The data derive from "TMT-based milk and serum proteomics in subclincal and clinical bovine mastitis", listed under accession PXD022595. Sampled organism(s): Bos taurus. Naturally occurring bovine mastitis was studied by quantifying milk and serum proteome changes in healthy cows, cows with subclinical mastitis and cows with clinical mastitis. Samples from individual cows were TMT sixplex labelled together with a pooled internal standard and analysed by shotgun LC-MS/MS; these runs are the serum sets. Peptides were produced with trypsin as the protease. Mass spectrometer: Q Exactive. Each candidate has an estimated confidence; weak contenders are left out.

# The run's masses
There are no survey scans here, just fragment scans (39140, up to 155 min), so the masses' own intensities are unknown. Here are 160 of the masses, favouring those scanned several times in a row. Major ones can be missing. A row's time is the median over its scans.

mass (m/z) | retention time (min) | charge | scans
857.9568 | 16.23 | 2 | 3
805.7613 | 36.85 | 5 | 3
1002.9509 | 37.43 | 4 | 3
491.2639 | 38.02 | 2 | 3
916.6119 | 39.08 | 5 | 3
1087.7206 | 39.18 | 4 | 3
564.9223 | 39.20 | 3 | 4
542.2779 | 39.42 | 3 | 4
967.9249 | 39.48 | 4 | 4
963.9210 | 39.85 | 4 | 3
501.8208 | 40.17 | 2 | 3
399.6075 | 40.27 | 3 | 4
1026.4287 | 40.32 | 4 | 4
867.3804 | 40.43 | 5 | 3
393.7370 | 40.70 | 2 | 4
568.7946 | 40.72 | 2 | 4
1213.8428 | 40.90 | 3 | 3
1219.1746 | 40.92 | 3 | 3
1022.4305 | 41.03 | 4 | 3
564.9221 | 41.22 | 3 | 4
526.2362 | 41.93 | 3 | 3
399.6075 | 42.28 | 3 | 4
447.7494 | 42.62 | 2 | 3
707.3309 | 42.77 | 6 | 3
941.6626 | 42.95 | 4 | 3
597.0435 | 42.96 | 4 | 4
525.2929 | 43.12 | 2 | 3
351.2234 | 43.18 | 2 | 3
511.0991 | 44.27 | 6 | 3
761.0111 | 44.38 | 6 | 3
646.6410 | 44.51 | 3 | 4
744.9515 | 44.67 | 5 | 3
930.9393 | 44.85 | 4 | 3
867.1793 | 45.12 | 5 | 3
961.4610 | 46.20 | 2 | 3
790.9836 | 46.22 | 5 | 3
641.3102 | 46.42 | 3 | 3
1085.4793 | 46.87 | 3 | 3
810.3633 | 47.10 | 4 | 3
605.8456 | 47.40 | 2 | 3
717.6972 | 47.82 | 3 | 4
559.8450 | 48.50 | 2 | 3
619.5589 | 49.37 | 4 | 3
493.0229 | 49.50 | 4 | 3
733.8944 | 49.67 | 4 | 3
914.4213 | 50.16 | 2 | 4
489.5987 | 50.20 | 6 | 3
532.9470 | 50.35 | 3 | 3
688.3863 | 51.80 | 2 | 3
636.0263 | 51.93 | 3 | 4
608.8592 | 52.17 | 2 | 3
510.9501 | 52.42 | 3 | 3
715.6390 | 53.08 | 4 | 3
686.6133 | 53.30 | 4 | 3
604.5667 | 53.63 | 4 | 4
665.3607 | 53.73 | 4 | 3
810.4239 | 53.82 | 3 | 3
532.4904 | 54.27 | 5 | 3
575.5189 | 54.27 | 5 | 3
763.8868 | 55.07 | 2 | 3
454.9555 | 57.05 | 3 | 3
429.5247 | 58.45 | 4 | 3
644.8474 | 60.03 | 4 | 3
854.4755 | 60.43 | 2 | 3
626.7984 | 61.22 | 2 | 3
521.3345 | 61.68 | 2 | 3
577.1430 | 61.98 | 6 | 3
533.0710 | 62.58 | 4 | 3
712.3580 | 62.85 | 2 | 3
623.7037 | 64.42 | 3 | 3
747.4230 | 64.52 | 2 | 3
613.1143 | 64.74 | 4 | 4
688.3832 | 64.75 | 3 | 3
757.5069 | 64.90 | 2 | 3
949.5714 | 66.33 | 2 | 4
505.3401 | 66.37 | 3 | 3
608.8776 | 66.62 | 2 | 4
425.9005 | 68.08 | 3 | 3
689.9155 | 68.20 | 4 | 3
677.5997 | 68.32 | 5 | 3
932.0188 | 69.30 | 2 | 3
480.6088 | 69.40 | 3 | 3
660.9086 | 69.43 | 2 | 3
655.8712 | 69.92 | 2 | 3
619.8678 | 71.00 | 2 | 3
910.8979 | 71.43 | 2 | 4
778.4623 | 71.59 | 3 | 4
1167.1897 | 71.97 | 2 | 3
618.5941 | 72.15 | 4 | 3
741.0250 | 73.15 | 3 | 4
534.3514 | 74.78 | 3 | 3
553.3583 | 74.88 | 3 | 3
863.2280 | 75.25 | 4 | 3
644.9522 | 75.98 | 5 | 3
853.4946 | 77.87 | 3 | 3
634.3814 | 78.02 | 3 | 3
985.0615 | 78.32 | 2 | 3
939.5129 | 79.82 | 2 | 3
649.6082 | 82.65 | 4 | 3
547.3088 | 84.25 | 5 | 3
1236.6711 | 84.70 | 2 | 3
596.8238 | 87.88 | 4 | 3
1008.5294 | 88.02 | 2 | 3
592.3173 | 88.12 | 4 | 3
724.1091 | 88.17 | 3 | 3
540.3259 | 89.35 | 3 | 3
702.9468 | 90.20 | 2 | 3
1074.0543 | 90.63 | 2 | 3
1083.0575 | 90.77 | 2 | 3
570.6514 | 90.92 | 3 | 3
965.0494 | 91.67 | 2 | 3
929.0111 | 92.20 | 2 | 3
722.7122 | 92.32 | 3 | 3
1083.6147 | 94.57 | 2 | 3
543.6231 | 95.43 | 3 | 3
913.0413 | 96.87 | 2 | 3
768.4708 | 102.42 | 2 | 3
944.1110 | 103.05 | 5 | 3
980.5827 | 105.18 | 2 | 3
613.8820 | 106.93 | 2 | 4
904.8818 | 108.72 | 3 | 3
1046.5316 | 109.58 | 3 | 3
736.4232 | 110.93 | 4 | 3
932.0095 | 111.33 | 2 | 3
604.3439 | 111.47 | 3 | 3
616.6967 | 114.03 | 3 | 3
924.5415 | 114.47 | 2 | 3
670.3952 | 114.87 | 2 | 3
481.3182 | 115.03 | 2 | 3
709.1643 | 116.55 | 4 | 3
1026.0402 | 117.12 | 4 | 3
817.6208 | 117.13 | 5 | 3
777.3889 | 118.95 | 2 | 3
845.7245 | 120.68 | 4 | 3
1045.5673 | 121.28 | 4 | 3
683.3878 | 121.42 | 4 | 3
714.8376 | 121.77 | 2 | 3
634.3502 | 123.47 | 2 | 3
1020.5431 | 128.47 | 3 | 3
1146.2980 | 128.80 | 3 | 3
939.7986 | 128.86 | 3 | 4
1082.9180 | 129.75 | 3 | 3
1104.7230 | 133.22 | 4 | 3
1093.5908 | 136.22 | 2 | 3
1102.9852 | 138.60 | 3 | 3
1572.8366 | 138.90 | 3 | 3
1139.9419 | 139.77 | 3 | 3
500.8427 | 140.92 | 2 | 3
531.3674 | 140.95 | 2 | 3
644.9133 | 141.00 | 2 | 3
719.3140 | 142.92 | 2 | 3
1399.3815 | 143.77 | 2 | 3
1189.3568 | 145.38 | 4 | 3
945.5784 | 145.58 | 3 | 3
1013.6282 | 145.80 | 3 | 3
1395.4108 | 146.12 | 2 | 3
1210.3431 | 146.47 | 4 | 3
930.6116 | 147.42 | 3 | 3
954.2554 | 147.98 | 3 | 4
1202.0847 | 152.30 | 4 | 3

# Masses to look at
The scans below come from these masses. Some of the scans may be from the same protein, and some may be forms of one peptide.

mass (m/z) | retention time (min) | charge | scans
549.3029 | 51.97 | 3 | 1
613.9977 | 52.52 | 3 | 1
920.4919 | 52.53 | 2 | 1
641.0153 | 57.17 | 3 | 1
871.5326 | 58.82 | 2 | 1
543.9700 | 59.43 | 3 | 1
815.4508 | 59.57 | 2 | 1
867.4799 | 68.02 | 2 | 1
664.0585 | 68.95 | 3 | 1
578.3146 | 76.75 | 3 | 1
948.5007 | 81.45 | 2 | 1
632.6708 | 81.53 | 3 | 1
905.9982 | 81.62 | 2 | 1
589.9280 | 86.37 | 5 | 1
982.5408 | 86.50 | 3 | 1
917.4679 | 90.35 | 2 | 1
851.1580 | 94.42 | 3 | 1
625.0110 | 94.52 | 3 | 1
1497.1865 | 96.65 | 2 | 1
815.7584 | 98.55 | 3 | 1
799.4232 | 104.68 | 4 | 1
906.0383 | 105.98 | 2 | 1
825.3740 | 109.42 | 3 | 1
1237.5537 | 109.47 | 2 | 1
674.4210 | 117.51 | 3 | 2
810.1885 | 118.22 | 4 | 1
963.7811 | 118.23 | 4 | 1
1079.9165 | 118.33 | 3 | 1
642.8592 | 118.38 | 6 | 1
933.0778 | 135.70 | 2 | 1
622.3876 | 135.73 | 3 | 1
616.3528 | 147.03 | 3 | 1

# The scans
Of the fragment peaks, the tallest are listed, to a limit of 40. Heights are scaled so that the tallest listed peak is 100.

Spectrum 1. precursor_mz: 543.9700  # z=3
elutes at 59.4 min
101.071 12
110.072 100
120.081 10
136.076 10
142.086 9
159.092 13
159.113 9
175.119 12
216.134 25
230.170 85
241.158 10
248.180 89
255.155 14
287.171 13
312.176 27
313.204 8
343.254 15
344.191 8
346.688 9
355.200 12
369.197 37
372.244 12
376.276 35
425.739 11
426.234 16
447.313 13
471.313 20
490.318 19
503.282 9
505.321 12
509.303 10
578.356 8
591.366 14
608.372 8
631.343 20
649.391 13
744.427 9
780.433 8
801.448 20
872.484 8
Top hit: [TMT6plex]-AAHNNLMAMAK[TMT6plex]
Match probability: 0.99
Interpreted peaks: {"imm H": 110.072, "tag ion": 230.170, "b3++": 255.155, "b4++": 312.176, "b5++": 369.197, "b2": 372.244, "y1": 376.276, "b6++": 425.739, "y2": 447.313, "b3": 509.303, "y3": 578.356, "y4": 649.391, "y5": 780.433}

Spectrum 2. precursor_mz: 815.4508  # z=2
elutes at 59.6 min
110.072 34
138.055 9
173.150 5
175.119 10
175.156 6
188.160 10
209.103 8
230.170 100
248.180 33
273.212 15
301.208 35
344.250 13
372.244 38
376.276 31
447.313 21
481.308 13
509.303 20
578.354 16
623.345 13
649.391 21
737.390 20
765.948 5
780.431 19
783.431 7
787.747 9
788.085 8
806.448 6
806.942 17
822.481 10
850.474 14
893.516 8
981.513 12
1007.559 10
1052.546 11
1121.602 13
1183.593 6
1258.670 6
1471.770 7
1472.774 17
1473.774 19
The same neutral mass as scan 1, in a different charge state and at about the same time. The peaks in common include that scan's b2, b3, y1, y2, y3, y4 and y5.
Top hit: [TMT6plex]-AAHNNLMAMAK[TMT6plex]
Match probability: 0.99
Interpreted peaks: {"imm H": 110.072, "int(AH)": 209.103, "tag ion": 230.170, "a1": 273.212, "b1": 301.208, "a2": 344.250, "b2": 372.244, "y1": 376.276, "y2": 447.313, "a3": 481.308, "b3": 509.303, "y3": 578.354, "b4": 623.345, "y4": 649.391, "b5": 737.390, "y5": 780.431, "p-H2O++": 806.448, "p-NH3++": 806.942, "a6": 822.481, "b6": 850.474, "y6": 893.516, "b7": 981.513, "y7": 1007.559, "b8": 1052.546, "y8": 1121.602, "b9": 1183.593, "y9": 1258.670}

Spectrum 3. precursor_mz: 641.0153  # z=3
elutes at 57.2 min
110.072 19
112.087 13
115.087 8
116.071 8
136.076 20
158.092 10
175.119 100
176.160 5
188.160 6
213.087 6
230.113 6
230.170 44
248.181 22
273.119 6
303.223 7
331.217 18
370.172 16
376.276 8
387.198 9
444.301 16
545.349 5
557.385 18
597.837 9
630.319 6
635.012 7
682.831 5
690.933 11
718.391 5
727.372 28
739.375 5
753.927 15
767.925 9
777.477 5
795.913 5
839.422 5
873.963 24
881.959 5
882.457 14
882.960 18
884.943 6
Top hit: [TMT6plex]-TIIYGSSSRPSGVPDR
Match probability: 0.99
Interpreted peaks: {"imm R-NH3": 112.087, "imm Y": 136.076, "y1-NH3": 158.092, "y1": 175.119, "int(PD)": 213.087, "tag ion": 230.170, "y2-NH3": 273.119, "a1": 303.223, "b1": 331.217, "y3-NH3": 370.172, "y3": 387.198, "b2": 444.301, "b3": 557.385, "b9++": 597.837, "y6": 630.319, "p-H2O+++": 635.012, "y13++": 682.831, "b12++": 718.391, "y7": 727.372, "y14++": 739.375, "b13++": 767.925, "b5": 777.477, "y15++": 795.913, "b15++": 873.963}

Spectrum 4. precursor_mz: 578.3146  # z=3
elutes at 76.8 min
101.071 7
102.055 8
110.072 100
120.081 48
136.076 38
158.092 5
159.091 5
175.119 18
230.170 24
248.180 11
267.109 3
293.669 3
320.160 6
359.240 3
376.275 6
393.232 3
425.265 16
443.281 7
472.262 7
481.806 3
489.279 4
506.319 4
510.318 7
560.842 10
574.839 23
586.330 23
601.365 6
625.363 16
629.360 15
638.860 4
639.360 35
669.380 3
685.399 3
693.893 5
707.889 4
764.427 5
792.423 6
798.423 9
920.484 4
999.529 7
Top hit: [TMT6plex]-GVGWYQQVPGSGLR
Match probability: 0.99
Interpreted peaks: {"imm Q": 101.071, "imm Y": 136.076, "y1-NH3": 158.092, "imm W": 159.091, "y1": 175.119, "tag ion": 230.170, "y6++": 293.669, "b3": 443.281, "y5": 489.279, "y6": 586.330, "a4": 601.365, "b4": 629.360, "y7": 685.399, "a5": 764.427, "b5": 792.423, "b6": 920.484}

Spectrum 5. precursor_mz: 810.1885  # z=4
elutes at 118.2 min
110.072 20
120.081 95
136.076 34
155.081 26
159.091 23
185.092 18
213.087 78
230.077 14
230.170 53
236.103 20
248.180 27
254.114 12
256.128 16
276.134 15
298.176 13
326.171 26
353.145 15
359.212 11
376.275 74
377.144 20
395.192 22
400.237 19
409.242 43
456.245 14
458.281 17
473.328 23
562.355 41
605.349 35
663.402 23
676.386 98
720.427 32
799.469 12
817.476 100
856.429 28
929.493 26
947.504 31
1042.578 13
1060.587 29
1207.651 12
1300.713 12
Top hit: [TMT6plex]-EVFAPSSIFQDNFLIPDISAPGTWK[TMT6plex]
Match probability: 0.99
Interpreted peaks: {"imm F": 120.081, "int(PG)": 155.081, "imm W": 159.091, "int(PS)": 185.092, "int(PD)": 213.087, "int(DN)": 230.077, "tag ion": 230.170, "int(APS)": 256.128, "int(FQ)": 276.134, "int(IPD)": 326.171, "b1": 359.212, "y1": 376.275, "int(DNF)": 377.144, "y5-H2O++": 400.237, "y5++": 409.242, "b2": 458.281, "y2": 562.355, "b3": 605.349, "y3": 663.402, "b4": 676.386, "y4": 720.427, "y5-H2O": 799.469, "y5": 817.476, "b7-H2O": 929.493, "b7": 947.504, "b8-H2O": 1042.578, "b8": 1060.587, "b9": 1207.651, "y10": 1300.713}

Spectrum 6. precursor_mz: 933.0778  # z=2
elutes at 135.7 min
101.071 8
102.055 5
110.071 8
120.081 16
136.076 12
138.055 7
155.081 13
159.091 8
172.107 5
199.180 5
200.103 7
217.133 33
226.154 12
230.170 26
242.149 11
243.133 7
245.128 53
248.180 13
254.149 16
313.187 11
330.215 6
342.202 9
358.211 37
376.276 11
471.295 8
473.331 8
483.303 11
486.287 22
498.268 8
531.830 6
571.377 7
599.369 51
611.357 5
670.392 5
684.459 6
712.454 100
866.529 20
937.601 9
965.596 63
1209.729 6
Top hit: [TMT6plex]-QQLIPGVPFLLQALV
Match probability: 0.80
Other possibilities: something unlisted, 0.20
Interpreted peaks: {"imm Q": 101.071, "imm F": 120.081, "int(PG)": 155.081, "int(QA-CO)": 172.107, "int(QA)": 200.103, "int(PF-CO)": 217.133, "tag ion": 230.170, "int(QL)": 242.149, "int(PF)": 245.128, "int(PGV)": 254.149, "int(LQA)": 313.187, "int(PFL)": 358.211, "int(PFLL)": 471.295, "b2": 486.287, "int(PGVPF)": 498.268, "a3": 571.377, "b3": 599.369, "int(PGVPFL)": 611.357, "int(PFLLQA)": 670.392, "a4": 684.459, "b4": 712.454, "b6": 866.529, "a7": 937.601, "b7": 965.596}

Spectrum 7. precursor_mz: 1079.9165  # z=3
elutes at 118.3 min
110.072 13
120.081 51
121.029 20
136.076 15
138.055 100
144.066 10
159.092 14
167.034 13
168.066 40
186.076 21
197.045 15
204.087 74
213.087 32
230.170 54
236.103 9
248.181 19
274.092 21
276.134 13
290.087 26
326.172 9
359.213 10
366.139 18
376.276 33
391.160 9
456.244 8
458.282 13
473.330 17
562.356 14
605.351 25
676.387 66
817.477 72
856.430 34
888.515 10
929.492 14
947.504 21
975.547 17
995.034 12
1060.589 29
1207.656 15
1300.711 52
The same neutral mass as scan 5, in a different charge state and at about the same time. The peaks in common include scan 5's b4, b7, b8, b9, y1, y2, y5 and y10.
Top hit: [TMT6plex]-EVFAPSSIFQDNFLIPDISAPGTWK[TMT6plex]
Match probability: 0.99
Interpreted peaks: {"imm F": 120.081, "imm W": 159.092, "int(PD)": 213.087, "tag ion": 230.170, "int(FQ)": 276.134, "int(IPD)": 326.172, "b1": 359.213, "y1": 376.276, "int(FQD)": 391.160, "b2": 458.282, "y2": 562.356, "b3": 605.351, "b4": 676.387, "y5": 817.477, "y6": 888.515, "b7-H2O": 929.492, "b7": 947.504, "y7": 975.547, "b8": 1060.589, "b9": 1207.656, "y10": 1300.711}

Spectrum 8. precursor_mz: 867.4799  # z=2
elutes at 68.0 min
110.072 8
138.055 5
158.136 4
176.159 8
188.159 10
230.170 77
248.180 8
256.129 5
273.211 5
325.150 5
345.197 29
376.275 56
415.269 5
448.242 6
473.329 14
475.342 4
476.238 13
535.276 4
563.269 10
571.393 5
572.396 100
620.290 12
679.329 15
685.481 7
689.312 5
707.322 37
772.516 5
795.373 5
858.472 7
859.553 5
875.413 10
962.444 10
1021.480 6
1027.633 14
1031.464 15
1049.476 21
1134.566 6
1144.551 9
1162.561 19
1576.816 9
Top hit: [TMT6plex]-DMSGSPASSIPVK[TMT6plex]
Match probability: 0.99
Interpreted peaks: {"tag ion": 230.170, "int(SPA)": 256.129, "b1": 345.197, "y1": 376.275, "a2": 448.242, "y2": 475.342, "b2": 476.238, "a3": 535.276, "b3": 563.269, "y3": 572.396, "b4": 620.290, "a5": 679.329, "y4": 685.481, "b5-H2O": 689.312, "b5": 707.322, "y5": 772.516, "p-H2O++": 858.472, "b7": 875.413, "b8": 962.444, "a9": 1021.480, "y8": 1027.633, "b9-H2O": 1031.464, "b9": 1049.476, "a10": 1134.566, "b10-H2O": 1144.551, "b10": 1162.561}

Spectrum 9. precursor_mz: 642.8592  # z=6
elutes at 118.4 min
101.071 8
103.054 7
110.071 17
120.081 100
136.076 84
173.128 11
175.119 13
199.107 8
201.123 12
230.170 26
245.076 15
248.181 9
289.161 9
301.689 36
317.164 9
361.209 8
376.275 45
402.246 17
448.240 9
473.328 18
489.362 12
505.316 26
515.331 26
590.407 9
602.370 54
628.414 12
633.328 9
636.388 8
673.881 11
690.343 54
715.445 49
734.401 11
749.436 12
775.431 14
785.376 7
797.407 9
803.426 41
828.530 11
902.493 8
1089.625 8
Top hit: [TMT6plex]-SMQGGLVGSDETVALTAFVVIALHHGLAVFPEK[TMT6plex]
Match probability: 0.90
Interpreted peaks: {"imm Q": 101.071, "imm H": 110.071, "imm F": 120.081, "int(TV-CO)": 173.128, "int(TV)": 201.123, "tag ion": 230.170, "int(DE)": 245.076, "y3++": 301.689, "y1": 376.275, "b2": 448.240, "y2": 505.316, "y3": 602.370, "b4": 633.328, "y10-NH3++": 673.881, "b5": 690.343, "y4": 749.436, "a6": 775.431, "b6": 803.426, "b7": 902.493, "y18++": 1089.625}

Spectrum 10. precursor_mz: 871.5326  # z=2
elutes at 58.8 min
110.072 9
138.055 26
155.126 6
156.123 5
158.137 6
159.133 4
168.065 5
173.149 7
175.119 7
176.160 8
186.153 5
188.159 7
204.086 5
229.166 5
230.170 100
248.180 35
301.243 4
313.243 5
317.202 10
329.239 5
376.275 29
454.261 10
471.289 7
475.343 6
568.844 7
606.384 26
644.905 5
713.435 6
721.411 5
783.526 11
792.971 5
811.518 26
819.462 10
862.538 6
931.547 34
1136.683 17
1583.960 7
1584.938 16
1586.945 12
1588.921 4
Top hit: [TMT6plex]-SHK[TMT6plex]PLDMVK[TMT6plex]
Match probability: 0.99
Interpreted peaks: {"imm H": 110.072, "tag ion": 230.170, "b1": 317.202, "y1": 376.275, "b2": 454.261, "y2": 475.343, "b6++": 568.844, "y3": 606.384, "y7++": 644.905, "y8++": 713.435, "y4": 721.411, "a3": 783.526, "b3": 811.518, "y6": 931.547, "b6": 1136.683}

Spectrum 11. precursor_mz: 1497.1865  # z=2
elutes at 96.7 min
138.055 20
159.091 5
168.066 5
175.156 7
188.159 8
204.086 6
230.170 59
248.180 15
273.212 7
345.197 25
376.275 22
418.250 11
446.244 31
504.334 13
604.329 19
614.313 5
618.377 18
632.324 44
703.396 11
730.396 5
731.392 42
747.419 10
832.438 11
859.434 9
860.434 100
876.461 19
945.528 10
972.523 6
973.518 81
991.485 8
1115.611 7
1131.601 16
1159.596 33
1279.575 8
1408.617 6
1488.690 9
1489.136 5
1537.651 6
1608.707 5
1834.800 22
Top hit: [TMT6plex]-DTWVELWPEAEEC[Carbamidomethyl]QDEENQK[TMT6plex]
Match probability: 0.90
Interpreted peaks: {"imm W": 159.091, "tag ion": 230.170, "b1": 345.197, "y1": 376.275, "a2": 418.250, "b2": 446.244, "y2": 504.334, "a3": 604.329, "b3-H2O": 614.313, "y3": 618.377, "b3": 632.324, "a4": 703.396, "y4-NH3": 730.396, "b4": 731.392, "y4": 747.419, "a5": 832.438, "y5-NH3": 859.434, "b5": 860.434, "y5": 876.461, "a6": 945.528, "b6": 973.518, "y6": 991.485, "a7": 1131.601, "b7": 1159.596, "y8": 1279.575, "y9": 1408.617, "p-NH3++": 1488.690, "y10": 1537.651, "y11": 1608.707, "y13": 1834.800}

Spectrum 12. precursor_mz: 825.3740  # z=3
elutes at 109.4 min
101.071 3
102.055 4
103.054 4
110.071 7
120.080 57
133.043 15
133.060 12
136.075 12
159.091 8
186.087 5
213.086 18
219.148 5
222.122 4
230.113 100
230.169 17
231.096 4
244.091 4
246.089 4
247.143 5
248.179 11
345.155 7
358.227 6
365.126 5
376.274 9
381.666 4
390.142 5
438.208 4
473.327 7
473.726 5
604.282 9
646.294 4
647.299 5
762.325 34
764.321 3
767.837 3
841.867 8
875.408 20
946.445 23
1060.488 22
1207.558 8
Top hit: [TMT6plex]-QC[Carbamidomethyl]EDLANFTENMVVFGC[Carbamidomethyl]PN
Match probability: 0.99
Interpreted peaks: {"imm Q": 101.071, "imm E": 102.055, "imm F": 120.080, "imm C(cam)": 133.043, "y1": 133.060, "int(AN)": 186.087, "y2-NH3": 213.086, "int(VF-CO)": 219.148, "y2": 230.113, "tag ion": 230.169, "int(TE)": 231.096, "int(EN)": 244.091, "int(NM)": 246.089, "int(VF)": 247.143, "int(NMV)": 345.155, "b1": 358.227, "int(FGC[Carbamidomethyl])": 365.126, "y3": 390.142, "b3": 647.299, "b4": 762.325, "b5": 875.408, "b6": 946.445, "b7": 1060.488, "b8": 1207.558}

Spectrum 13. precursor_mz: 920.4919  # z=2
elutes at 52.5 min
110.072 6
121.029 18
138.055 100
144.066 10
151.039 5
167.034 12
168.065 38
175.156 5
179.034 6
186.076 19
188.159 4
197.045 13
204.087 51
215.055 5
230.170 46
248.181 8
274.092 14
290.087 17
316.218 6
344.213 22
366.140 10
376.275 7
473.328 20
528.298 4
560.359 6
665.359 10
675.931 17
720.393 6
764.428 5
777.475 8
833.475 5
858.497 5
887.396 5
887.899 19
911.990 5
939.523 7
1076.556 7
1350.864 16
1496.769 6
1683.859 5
Top hit: [TMT6plex]-NPSHVNELC[Carbamidomethyl]SPK[TMT6plex]
Match probability: 0.99
Interpreted peaks: {"imm H": 110.072, "tag ion": 230.170, "a1": 316.218, "b1": 344.213, "y1": 376.275, "y2": 473.328, "b3": 528.298, "y3": 560.359, "b4": 665.359, "y4": 720.393, "b5": 764.428, "y5": 833.475, "y7": 1076.556, "y11": 1496.769}

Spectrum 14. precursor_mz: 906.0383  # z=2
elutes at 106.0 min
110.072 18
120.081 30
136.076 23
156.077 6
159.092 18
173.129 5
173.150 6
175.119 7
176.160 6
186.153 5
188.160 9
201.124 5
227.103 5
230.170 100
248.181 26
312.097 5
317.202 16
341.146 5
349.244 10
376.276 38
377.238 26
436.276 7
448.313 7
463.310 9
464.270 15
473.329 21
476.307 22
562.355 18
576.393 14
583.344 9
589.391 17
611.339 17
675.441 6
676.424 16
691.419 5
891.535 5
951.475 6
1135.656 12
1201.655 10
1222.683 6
Top hit: [TMT6plex]-FVLSPFSLDLSK[TMT6plex]
Match probability: 0.99
Interpreted peaks: {"imm F": 120.081, "tag ion": 230.170, "a1": 349.244, "y1": 376.276, "b1": 377.238, "a2": 448.313, "y2": 463.310, "b2": 476.307, "y3": 576.393, "b3": 589.391, "b4": 676.424, "y4": 691.419, "y6": 891.535, "y8": 1135.656, "y9": 1222.683}
Probable second peptide in the scan: [TMT6plex]-SFFPENWLWK[TMT6plex], charge 2, m/z 906.50; its peaks: b2 464.270, y2 562.355, b3 611.339, y3 675.441, b6 951.475, y7 1201.655

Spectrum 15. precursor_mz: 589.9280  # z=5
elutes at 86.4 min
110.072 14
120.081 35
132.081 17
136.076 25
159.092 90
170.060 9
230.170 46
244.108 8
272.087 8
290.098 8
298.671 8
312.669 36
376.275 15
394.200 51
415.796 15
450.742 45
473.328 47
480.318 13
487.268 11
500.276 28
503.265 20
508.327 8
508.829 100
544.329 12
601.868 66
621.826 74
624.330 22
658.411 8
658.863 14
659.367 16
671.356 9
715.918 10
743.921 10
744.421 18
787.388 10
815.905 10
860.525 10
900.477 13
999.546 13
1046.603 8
Top hit: [TMT6plex]-EGAHYLVWGVSSDLWGEK[TMT6plex]PK[TMT6plex]
Match probability: 0.99
Interpreted peaks: {"imm H": 110.072, "imm Y": 136.076, "imm W": 159.092, "tag ion": 230.170, "int(WG)": 244.108, "int(SSD-H2O)": 272.087, "int(SSD)": 290.098, "b4++": 312.669, "y1": 376.275, "b5++": 394.200, "y3++": 415.796, "b6++": 450.742, "y2": 473.328, "y4++": 480.318, "b3": 487.268, "b7++": 500.276, "y5++": 508.829, "int(GEK[TMT6plex])": 544.329, "y6++": 601.868, "b9++": 621.826, "b4": 624.330, "y7++": 658.411, "b10++": 671.356, "y8++": 715.918, "b5": 787.388, "b13++": 815.905, "b6": 900.477, "b7": 999.546}

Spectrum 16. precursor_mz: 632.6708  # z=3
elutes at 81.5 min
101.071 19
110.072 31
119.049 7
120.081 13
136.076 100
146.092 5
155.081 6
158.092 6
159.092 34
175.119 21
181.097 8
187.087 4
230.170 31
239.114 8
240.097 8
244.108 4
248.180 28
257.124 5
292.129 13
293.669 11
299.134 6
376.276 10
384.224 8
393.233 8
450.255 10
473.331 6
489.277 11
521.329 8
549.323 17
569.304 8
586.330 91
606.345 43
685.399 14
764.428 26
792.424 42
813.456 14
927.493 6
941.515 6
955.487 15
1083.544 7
Against scan 4, the neutral mass is about 163.07 Da heavier. Shared peaks include scan 4's y1, y5, y6, y6++ and y7. Shifted by that mass: scan 4's b3 to 606.345 (b4 here), b4 to 792.424 (b5 here), b5 to 955.487 (b6 here), b6 to 1083.544 (b7 here).
Top hit: [TMT6plex]-YGVGWYQQVPGSGLR
Match probability: 0.99
Interpreted peaks: {"imm Q": 101.071, "imm Y": 136.076, "int(PG)": 155.081, "y1-NH3": 158.092, "imm W": 159.092, "y1": 175.119, "tag ion": 230.170, "int(GW)": 244.108, "int(QQ)": 257.124, "int(YQ)": 292.129, "y6++": 293.669, "int(PGSG)": 299.134, "b1": 393.233, "b2": 450.255, "y5": 489.277, "a3": 521.329, "b3": 549.323, "y6-NH3": 569.304, "y6": 586.330, "b4": 606.345, "y7": 685.399, "a5": 764.428, "b5": 792.424, "y8": 813.456, "a6": 927.493, "y9": 941.515, "b6": 955.487, "b7": 1083.544}

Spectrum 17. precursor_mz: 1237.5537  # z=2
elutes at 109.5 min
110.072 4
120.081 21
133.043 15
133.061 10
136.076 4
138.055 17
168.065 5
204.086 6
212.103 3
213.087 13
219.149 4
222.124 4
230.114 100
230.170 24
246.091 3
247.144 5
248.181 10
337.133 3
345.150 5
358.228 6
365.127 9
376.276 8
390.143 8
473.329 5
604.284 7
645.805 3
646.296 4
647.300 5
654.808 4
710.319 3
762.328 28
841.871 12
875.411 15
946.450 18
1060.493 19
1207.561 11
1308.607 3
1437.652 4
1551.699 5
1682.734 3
Same neutral mass as scan 12, in a different charge state and at about the same time. Shared peaks include scan 12's b4, b5, b6, b7, b8, y1, y2 and y3.
Top hit: [TMT6plex]-QC[Carbamidomethyl]EDLANFTENMVVFGC[Carbamidomethyl]PN
Match probability: 0.99
Interpreted peaks: {"imm F": 120.081, "imm C(cam)": 133.043, "y1": 133.061, "y2-H2O": 212.103, "y2-NH3": 213.087, "int(VF-CO)": 219.149, "y2": 230.114, "tag ion": 230.170, "int(NM)": 246.091, "int(VF)": 247.144, "b1": 358.228, "int(FGC[Carbamidomethyl])": 365.127, "y3": 390.143, "b3": 647.300, "b4": 762.328, "b5": 875.411, "b6": 946.450, "b7": 1060.493, "b8": 1207.561, "b9": 1308.607, "b10": 1437.652, "b11": 1551.699, "b12": 1682.734}

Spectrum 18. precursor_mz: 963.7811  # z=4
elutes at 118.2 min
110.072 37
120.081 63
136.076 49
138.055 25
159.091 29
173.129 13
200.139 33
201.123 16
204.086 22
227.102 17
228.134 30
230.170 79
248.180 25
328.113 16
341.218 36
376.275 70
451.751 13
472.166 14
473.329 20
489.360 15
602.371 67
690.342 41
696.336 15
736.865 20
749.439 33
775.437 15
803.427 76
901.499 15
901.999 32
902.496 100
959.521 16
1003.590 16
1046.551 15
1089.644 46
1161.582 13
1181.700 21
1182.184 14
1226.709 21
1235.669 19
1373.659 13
Same neutral mass as scan 9, in a different charge state and at about the same time. The peaks in common include that scan's b5, b6, b7, y1, y3 and y4.
Top hit: [TMT6plex]-SMQGGLVGSDETVALTAFVVIALHHGLAVFPEK[TMT6plex]
Match probability: 0.90
Interpreted peaks: {"imm H": 110.072, "imm F": 120.081, "int(TV-CO)": 173.129, "int(TV)": 201.123, "int(PE)": 227.102, "int(GGL)": 228.134, "tag ion": 230.170, "int(GLAV)": 341.218, "y1": 376.275, "y3": 602.371, "b5": 690.342, "y4": 749.439, "a6": 775.437, "b6": 803.427, "b7": 902.496, "b8": 959.521, "y16++": 1003.590, "b9": 1046.551, "y8": 1089.644, "b10": 1161.582, "y20++": 1181.700, "y9": 1226.709, "b12-H2O": 1373.659}

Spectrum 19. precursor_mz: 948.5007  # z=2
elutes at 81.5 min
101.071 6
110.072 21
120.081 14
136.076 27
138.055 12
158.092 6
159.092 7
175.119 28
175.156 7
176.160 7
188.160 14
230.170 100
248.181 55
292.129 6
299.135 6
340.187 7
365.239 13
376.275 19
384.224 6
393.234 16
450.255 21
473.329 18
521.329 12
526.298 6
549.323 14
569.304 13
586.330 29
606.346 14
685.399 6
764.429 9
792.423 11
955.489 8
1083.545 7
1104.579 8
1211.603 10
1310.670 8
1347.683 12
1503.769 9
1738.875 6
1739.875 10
The same neutral mass as scan 16, at another charge and at about the same time. Recurring here: scan 16's b3, b4, b5, b6, b7, y1, y6 and y7.
Top hit: [TMT6plex]-YGVGWYQQVPGSGLR
Match probability: 0.99
Interpreted peaks: {"imm Q": 101.071, "imm Y": 136.076, "y1-NH3": 158.092, "imm W": 159.092, "y1": 175.119, "tag ion": 230.170, "int(YQ)": 292.129, "int(PGSG)": 299.135, "a1": 365.239, "b1": 393.234, "b2": 450.255, "a3": 521.329, "b3": 549.323, "y6-NH3": 569.304, "y6": 586.330, "b4": 606.346, "y7": 685.399, "a5": 764.429, "b5": 792.423, "b6": 955.489, "b7": 1083.545, "y10": 1104.579, "b8": 1211.603, "b9": 1310.670, "y12": 1347.683, "y14": 1503.769}

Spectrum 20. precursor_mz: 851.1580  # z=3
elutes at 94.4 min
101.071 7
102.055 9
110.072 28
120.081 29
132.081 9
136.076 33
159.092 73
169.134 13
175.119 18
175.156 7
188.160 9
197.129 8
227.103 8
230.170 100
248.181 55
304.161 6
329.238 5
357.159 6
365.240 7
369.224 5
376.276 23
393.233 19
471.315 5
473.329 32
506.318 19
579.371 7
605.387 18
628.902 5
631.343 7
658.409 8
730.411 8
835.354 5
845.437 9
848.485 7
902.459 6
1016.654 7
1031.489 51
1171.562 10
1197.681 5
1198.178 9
Compared with scan 15, this peptide measures about 394.15 Da lighter. Shared peaks include that scan's y1, y2 and y7++. Moved by the same mass: scan 15's b5 to 393.233 (b1 here), b6 to 506.318 (b2 here), b7 to 605.387 (b3 here).
Top hit: [TMT6plex]-YLVWGVSSDLWGEK[TMT6plex]PK[TMT6plex]
Match probability: 0.99
Interpreted peaks: {"imm E": 102.055, "imm Y": 136.076, "imm W": 159.092, "tag ion": 230.170, "a1": 365.240, "y1": 376.276, "b1": 393.233, "y4-H2O++": 471.315, "y2": 473.329, "b2": 506.318, "b3": 605.387, "y7++": 658.409, "int(WGEK[TMT6plex])": 730.411, "b5": 848.485, "y5": 1016.654}

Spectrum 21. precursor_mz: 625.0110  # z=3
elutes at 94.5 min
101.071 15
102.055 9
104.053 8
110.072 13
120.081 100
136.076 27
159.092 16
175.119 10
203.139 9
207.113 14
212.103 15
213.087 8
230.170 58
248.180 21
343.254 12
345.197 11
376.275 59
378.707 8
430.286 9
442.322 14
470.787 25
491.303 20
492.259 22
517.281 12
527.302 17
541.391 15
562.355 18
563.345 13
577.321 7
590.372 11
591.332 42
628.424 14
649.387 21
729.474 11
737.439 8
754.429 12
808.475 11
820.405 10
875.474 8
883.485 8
Top hit: [TMT6plex]-APEVQLMVQSSWLR
Match probability: 0.90
Interpreted peaks: {"imm Q": 101.071, "imm E": 102.055, "imm M": 104.053, "imm W": 159.092, "y1": 175.119, "tag ion": 230.170, "b3": 527.302, "b5": 754.429, "y7": 875.474}

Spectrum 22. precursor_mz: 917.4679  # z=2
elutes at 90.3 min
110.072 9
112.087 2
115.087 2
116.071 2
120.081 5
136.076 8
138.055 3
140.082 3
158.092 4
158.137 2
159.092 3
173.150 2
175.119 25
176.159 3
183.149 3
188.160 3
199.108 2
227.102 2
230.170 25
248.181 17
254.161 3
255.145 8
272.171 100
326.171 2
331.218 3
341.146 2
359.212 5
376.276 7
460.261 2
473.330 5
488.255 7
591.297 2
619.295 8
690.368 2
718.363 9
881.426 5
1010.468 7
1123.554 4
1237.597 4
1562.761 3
Top hit: [TMT6plex]-EEMVYELNPLDPR
Match probability: 0.99
Interpreted peaks: {"imm R-NH3": 112.087, "imm Y": 136.076, "y1-NH3": 158.092, "y1": 175.119, "tag ion": 230.170, "y2-H2O": 254.161, "y2-NH3": 255.145, "y2": 272.171, "int(PLD)": 326.171, "a1": 331.218, "b1": 359.212, "a2": 460.261, "b2": 488.255, "a3": 591.297, "b3": 619.295, "a4": 690.368, "b4": 718.363, "b5": 881.426, "b6": 1010.468, "b7": 1123.554, "b8": 1237.597, "b11": 1562.761}

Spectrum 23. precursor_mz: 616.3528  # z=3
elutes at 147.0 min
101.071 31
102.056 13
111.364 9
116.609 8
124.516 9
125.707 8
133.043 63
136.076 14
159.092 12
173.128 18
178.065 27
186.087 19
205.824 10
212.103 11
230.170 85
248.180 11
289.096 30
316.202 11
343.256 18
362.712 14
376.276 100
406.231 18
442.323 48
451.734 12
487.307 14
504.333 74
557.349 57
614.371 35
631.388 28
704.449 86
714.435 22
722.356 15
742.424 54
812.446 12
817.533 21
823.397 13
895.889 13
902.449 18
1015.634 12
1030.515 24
Top hit: [TMT6plex]-LVDGQC[Carbamidomethyl]QISLQK[TMT6plex]
Match probability: 0.99
Interpreted peaks: {"imm Q": 101.071, "imm C(cam)": 133.043, "int(GQ)": 186.087, "tag ion": 230.170, "int(QC[Carbamidomethyl])": 289.096, "b1": 343.256, "y1": 376.276, "b2": 442.323, "y2-NH3": 487.307, "y2": 504.333, "b3": 557.349, "b4": 614.371, "y4": 704.449, "a5": 714.435, "b5": 742.424, "y5": 817.533, "b7": 1030.515}

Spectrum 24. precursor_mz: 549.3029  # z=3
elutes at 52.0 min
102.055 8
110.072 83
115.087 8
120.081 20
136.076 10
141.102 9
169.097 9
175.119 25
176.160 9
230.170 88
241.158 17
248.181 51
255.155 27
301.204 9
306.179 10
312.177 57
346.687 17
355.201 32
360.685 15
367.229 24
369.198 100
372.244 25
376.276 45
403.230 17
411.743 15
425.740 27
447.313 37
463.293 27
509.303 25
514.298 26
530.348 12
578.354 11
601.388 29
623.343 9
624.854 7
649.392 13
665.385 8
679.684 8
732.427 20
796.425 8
Against scan 1, the neutral mass is about 16.00 Da heavier. Recurring here: scan 1's b3++, b4++, b5++, b6++, y1, y2, y3 and y4. Moved by the same mass: scan 1's y5 to 796.425.
Top hit: [TMT6plex]-AAHNNLM[Oxidation]AMAK[TMT6plex]
Match probability: 0.95
Interpreted peaks: {"imm H": 110.072, "tag ion": 230.170, "b3++": 255.155, "b1": 301.204, "b4++": 312.177, "b5-NH3++": 360.685, "b5++": 369.198, "b2": 372.244, "y1": 376.276, "b6++": 425.740, "y2": 447.313, "b3": 509.303, "y3": 578.354, "b4": 623.343, "y4": 649.392, "y5-CH4SO": 732.427, "y5": 796.425}

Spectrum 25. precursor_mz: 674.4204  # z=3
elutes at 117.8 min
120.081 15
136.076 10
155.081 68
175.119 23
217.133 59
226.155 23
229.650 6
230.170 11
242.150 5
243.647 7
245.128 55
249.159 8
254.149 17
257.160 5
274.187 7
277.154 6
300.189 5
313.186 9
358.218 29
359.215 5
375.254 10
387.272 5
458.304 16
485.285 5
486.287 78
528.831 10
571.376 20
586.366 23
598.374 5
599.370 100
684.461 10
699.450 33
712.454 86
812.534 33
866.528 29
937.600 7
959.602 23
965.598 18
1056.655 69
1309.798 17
Top hit: [TMT6plex]-QQLIPGVPFLLQALVR
Match probability: 0.99
Interpreted peaks: {"imm F": 120.081, "int(PG)": 155.081, "y1": 175.119, "int(PF-CO)": 217.133, "tag ion": 230.170, "int(QL)": 242.150, "int(PF)": 245.128, "int(PGV)": 254.149, "y2-NH3": 257.160, "y2": 274.187, "int(LQA)": 313.186, "y3": 387.272, "y4": 458.304, "b2": 486.287, "y9++": 528.831, "a3": 571.376, "y5": 586.366, "b3": 599.370, "a4": 684.461, "y6": 699.450, "b4": 712.454, "y7": 812.534, "b6": 866.528, "a7": 937.600, "y8": 959.602, "b7": 965.598, "y9": 1056.655, "y12": 1309.798}

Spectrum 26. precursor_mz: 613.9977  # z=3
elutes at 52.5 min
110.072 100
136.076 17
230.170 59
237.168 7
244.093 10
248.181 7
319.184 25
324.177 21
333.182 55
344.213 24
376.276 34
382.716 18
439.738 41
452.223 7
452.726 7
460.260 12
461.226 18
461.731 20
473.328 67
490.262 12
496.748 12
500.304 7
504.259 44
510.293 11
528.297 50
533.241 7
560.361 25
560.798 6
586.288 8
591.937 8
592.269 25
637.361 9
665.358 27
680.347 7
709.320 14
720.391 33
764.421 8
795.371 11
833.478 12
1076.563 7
Same neutral mass as scan 13, at another charge and at about the same time. Shared peaks include that scan's b4, b5, y1, y2, y3, y4, y5 and y7.
Top hit: [TMT6plex]-NPSHVNELC[Carbamidomethyl]SPK[TMT6plex]
Match probability: 0.99
Interpreted peaks: {"imm H": 110.072, "tag ion": 230.170, "y2++": 237.168, "int(NE)": 244.093, "b4-H2O++": 324.177, "b4++": 333.182, "b1": 344.213, "y1": 376.276, "b5++": 382.716, "b6++": 439.738, "y2": 473.328, "a3": 500.304, "b7++": 504.259, "b3": 528.297, "y3": 560.361, "b8++": 560.798, "a4": 637.361, "b4": 665.358, "y4": 720.391, "b5": 764.421, "y5": 833.478, "y7": 1076.563}

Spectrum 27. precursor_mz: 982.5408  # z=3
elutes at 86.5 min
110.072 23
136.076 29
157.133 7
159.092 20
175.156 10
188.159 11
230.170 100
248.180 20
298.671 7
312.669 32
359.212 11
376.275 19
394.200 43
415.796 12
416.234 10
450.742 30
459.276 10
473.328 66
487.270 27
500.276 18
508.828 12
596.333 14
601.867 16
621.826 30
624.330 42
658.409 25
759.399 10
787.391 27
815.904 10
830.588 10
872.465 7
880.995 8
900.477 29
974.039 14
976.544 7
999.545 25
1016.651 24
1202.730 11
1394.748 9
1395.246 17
The same neutral mass as scan 15, at another charge and at about the same time. Recurring here: scan 15's b9++, b13++, y1, y2, y3++, y5++, y6++ and y7++.
Top hit: [TMT6plex]-EGAHYLVWGVSSDLWGEK[TMT6plex]PK[TMT6plex]
Match probability: 0.99
Interpreted peaks: {"imm H": 110.072, "imm Y": 136.076, "imm W": 159.092, "tag ion": 230.170, "b4++": 312.669, "b1": 359.212, "y1": 376.275, "b5++": 394.200, "y3++": 415.796, "b2": 416.234, "b6++": 450.742, "a3": 459.276, "y2": 473.328, "b3": 487.270, "b7++": 500.276, "y5++": 508.828, "a4": 596.333, "y6++": 601.867, "b9++": 621.826, "b4": 624.330, "y7++": 658.409, "a5": 759.399, "b5": 787.391, "b13++": 815.904, "y3": 830.588, "y12++": 880.995, "b6": 900.477, "y13++": 974.039, "p-H2O+++": 976.544, "b7": 999.545, "y5": 1016.651, "y6": 1202.730}

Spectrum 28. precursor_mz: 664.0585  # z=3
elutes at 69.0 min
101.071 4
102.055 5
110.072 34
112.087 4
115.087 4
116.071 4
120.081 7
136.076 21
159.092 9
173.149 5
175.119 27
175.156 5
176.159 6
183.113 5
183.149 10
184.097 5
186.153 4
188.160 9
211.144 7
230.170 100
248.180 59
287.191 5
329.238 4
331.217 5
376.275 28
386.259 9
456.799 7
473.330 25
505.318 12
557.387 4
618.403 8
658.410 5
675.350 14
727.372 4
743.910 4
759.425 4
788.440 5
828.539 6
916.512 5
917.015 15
Against scan 20, the neutral mass is about 561.30 Da lighter. Recurring here: scan 20's y1, y2 and y7++. Shifted by that mass: scan 20's b5 to 287.191 (b1 here).
Top hit: [TMT6plex]-GVSSDLWGEK[TMT6plex]PK[TMT6plex]
Match probability: 0.99
Interpreted peaks: {"imm E": 102.055, "imm W": 159.092, "tag ion": 230.170, "b1": 287.191, "y1": 376.275, "b2": 386.259, "y2": 473.330, "y7++": 658.410, "b5": 675.350, "b10++": 759.425, "b6": 788.440}

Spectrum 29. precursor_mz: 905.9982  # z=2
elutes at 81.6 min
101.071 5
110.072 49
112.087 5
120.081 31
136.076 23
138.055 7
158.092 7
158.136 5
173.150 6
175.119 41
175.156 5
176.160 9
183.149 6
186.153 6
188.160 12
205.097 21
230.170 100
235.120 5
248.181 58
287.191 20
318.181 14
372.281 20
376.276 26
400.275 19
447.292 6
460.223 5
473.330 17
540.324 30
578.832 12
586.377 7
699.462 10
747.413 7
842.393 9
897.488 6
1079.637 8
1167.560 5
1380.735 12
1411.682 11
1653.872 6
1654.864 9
Top hit: FGLLGEDGEK[TMT6plex]TFLR
Match probability: 0.85
Other possibilities: something unlisted, 0.15
Interpreted peaks: {"imm R-NH3": 112.087, "imm F": 120.081, "y1-NH3": 158.092, "y1": 175.119, "b2": 205.097, "tag ion": 230.170, "b3": 318.181, "y7++": 540.324, "y11++": 747.413, "p-NH3++": 897.488, "y7": 1079.637, "y10": 1380.735}

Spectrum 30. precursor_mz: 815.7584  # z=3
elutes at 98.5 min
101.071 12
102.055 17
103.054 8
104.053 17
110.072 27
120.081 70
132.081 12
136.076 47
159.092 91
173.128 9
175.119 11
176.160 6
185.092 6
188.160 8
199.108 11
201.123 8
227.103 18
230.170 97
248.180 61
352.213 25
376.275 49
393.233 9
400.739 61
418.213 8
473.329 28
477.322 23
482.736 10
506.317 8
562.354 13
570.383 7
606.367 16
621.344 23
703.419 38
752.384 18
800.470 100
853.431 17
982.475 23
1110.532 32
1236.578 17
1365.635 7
Top hit: [TMT6plex]-YLDMTEQWSM[Oxidation]LPPETK[TMT6plex] as its M+2 isotope
Match probability: 0.90
Interpreted peaks: {"imm Q": 101.071, "imm E": 102.055, "imm M": 104.053, "imm Y": 136.076, "imm W": 159.092, "int(PE-CO)": 199.108, "int(PE)": 227.103, "tag ion": 230.170, "y4++": 352.213, "y1": 376.275, "b1": 393.233, "y5++": 400.739, "y2": 477.322, "b2": 506.317, "y3": 606.367, "b3": 621.344, "y4": 703.419, "b4": 752.384, "y5": 800.470, "b5": 853.431, "b6": 982.475, "b7": 1110.532, "b9-H2O": 1365.635}

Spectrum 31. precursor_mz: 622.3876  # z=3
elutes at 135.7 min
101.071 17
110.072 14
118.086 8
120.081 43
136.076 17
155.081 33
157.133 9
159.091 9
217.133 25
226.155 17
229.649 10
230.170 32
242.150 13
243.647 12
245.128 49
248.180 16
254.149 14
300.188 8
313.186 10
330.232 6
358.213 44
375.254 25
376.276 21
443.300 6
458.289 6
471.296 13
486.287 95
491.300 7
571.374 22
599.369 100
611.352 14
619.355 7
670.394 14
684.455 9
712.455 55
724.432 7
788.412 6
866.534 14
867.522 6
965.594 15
Against scan 25, the neutral mass is about 156.10 Da lighter. Recurring here: that scan's b2, b3, b4, b6 and b7. Shifted by that mass: that scan's y2 to 118.086 (y1 here).
Top hit: [TMT6plex]-QQLIPGVPFLLQALV
Match probability: 0.85
Other possibilities: something unlisted, 0.15
Interpreted peaks: {"imm Q": 101.071, "y1": 118.086, "imm F": 120.081, "int(PG)": 155.081, "int(PF-CO)": 217.133, "tag ion": 230.170, "int(QL)": 242.150, "int(PF)": 245.128, "int(PGV)": 254.149, "int(LQA)": 313.186, "a1": 330.232, "int(PFL)": 358.213, "a2": 458.289, "int(PFLL)": 471.296, "b2": 486.287, "a3": 571.374, "b3": 599.369, "int(PGVPFL)": 611.352, "int(PFLLQA)": 670.394, "a4": 684.455, "b4": 712.455, "b6": 866.534, "b7": 965.594}

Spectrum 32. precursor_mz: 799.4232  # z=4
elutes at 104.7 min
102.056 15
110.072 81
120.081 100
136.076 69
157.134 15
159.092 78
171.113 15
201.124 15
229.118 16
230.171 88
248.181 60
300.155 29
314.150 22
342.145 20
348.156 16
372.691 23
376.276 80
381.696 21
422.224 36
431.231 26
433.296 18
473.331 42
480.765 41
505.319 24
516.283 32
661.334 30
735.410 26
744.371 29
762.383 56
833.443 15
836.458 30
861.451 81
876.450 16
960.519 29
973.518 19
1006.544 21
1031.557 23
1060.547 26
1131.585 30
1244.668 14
Top hit: [TMT6plex]-STQDTVVALDALSAYWIASHTTEEK[TMT6plex]
Match probability: 0.99
Interpreted peaks: {"imm E": 102.056, "imm H": 110.072, "imm Y": 136.076, "imm W": 159.092, "int(VA)": 171.113, "int(TV)": 201.124, "int(LD)": 229.118, "tag ion": 230.171, "int(ALD)": 300.155, "y1": 376.276, "y2": 505.319, "b4": 661.334, "y4": 735.410, "b5-H2O": 744.371, "b5": 762.383, "y5": 836.458, "b6": 861.451, "y13++": 876.450, "b7": 960.519, "y6": 973.518, "b8": 1031.557, "y7": 1060.547, "y8": 1131.585, "y9": 1244.668}

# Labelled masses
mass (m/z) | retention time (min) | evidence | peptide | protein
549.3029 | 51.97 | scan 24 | [TMT6plex]-AAHNNLM[Oxidation]AMAK[TMT6plex] | a variant or close relative of C4
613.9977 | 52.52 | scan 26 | [TMT6plex]-NPSHVNELC[Carbamidomethyl]SPK[TMT6plex] | C4
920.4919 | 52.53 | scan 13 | [TMT6plex]-NPSHVNELC[Carbamidomethyl]SPK[TMT6plex] | C4
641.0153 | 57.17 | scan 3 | [TMT6plex]-TIIYGSSSRPSGVPDR | Ig-like domain-containing protein (A0A3Q1MIN7)
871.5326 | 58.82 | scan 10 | [TMT6plex]-SHK[TMT6plex]PLDMVK[TMT6plex] | C4
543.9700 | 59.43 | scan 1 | [TMT6plex]-AAHNNLMAMAK[TMT6plex] | a variant or close relative of C4
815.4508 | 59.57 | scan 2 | [TMT6plex]-AAHNNLMAMAK[TMT6plex] | a variant or close relative of C4
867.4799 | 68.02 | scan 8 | [TMT6plex]-DMSGSPASSIPVK[TMT6plex] | C4
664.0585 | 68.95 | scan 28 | [TMT6plex]-GVSSDLWGEK[TMT6plex]PK[TMT6plex] | C3
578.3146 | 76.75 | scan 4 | [TMT6plex]-GVGWYQQVPGSGLR | Ig-like domain-containing protein (A0A3Q1MIN7)
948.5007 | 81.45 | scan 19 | [TMT6plex]-YGVGWYQQVPGSGLR | Ig-like domain-containing protein (A0A3Q1MIN7)
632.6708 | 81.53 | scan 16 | [TMT6plex]-YGVGWYQQVPGSGLR | Ig-like domain-containing protein (A0A3Q1MIN7)
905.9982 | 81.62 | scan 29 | FGLLGEDGEK[TMT6plex]TFLR | C4
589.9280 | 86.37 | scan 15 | [TMT6plex]-EGAHYLVWGVSSDLWGEK[TMT6plex]PK[TMT6plex] | C3
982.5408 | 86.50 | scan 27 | [TMT6plex]-EGAHYLVWGVSSDLWGEK[TMT6plex]PK[TMT6plex] | C3
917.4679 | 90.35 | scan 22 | [TMT6plex]-EEMVYELNPLDPR | a variant or close relative of C4
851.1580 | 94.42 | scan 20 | [TMT6plex]-YLVWGVSSDLWGEK[TMT6plex]PK[TMT6plex] | C3
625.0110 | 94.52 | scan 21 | [TMT6plex]-APEVQLMVQSSWLR | a variant or close relative of C4
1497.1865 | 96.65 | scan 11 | [TMT6plex]-DTWVELWPEAEEC[Carbamidomethyl]QDEENQK[TMT6plex] | C3
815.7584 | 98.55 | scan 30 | [TMT6plex]-YLDMTEQWSM[Oxidation]LPPETK[TMT6plex] as its M+2 isotope | a variant or close relative of C4
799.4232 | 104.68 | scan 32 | [TMT6plex]-STQDTVVALDALSAYWIASHTTEEK[TMT6plex] | a variant or close relative of C4
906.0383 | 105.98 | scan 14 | [TMT6plex]-FVLSPFSLDLSK[TMT6plex] | a variant or close relative of C4
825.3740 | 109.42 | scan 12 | [TMT6plex]-QC[Carbamidomethyl]EDLANFTENMVVFGC[Carbamidomethyl]PN | C3
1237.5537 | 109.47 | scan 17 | [TMT6plex]-QC[Carbamidomethyl]EDLANFTENMVVFGC[Carbamidomethyl]PN | C3
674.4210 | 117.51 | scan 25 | [TMT6plex]-QQLIPGVPFLLQALVR | C4
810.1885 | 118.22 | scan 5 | [TMT6plex]-EVFAPSSIFQDNFLIPDISAPGTWK[TMT6plex] | a variant or close relative of C4
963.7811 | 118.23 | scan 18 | [TMT6plex]-SMQGGLVGSDETVALTAFVVIALHHGLAVFPEK[TMT6plex] | a variant or close relative of C4
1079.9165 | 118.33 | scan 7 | [TMT6plex]-EVFAPSSIFQDNFLIPDISAPGTWK[TMT6plex] | a variant or close relative of C4
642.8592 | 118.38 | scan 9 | [TMT6plex]-SMQGGLVGSDETVALTAFVVIALHHGLAVFPEK[TMT6plex] | a variant or close relative of C4
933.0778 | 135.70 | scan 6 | [TMT6plex]-QQLIPGVPFLLQALV (uncertain) | C4, if the peptide is right
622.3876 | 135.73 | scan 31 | [TMT6plex]-QQLIPGVPFLLQALV | C4
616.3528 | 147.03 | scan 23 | [TMT6plex]-LVDGQC[Carbamidomethyl]QISLQK[TMT6plex] | C4

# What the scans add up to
- Scans 1, 2, 5, 7, 8, 9, 10, 13, 14, 18, 21, 22, 23, 24, 25, 26, 29, 30, 31 and 32: 15 peptides of Complement C4 (C4, P01030) or of its close relatives. Scan 6 may belong here too.
- Scans 3, 4, 16 and 19: 3 peptides of Ig-like domain-containing protein (A0A3Q1MIN7). These scans cover residues 54-84 of its 122 residues.
- Scans 11, 12, 15, 17, 20, 27 and 28: 5 peptides of Complement C3 (C3, Q2UVX4). These scans cover residues 1596-1615 and 1623-1661 of its 1661 residues.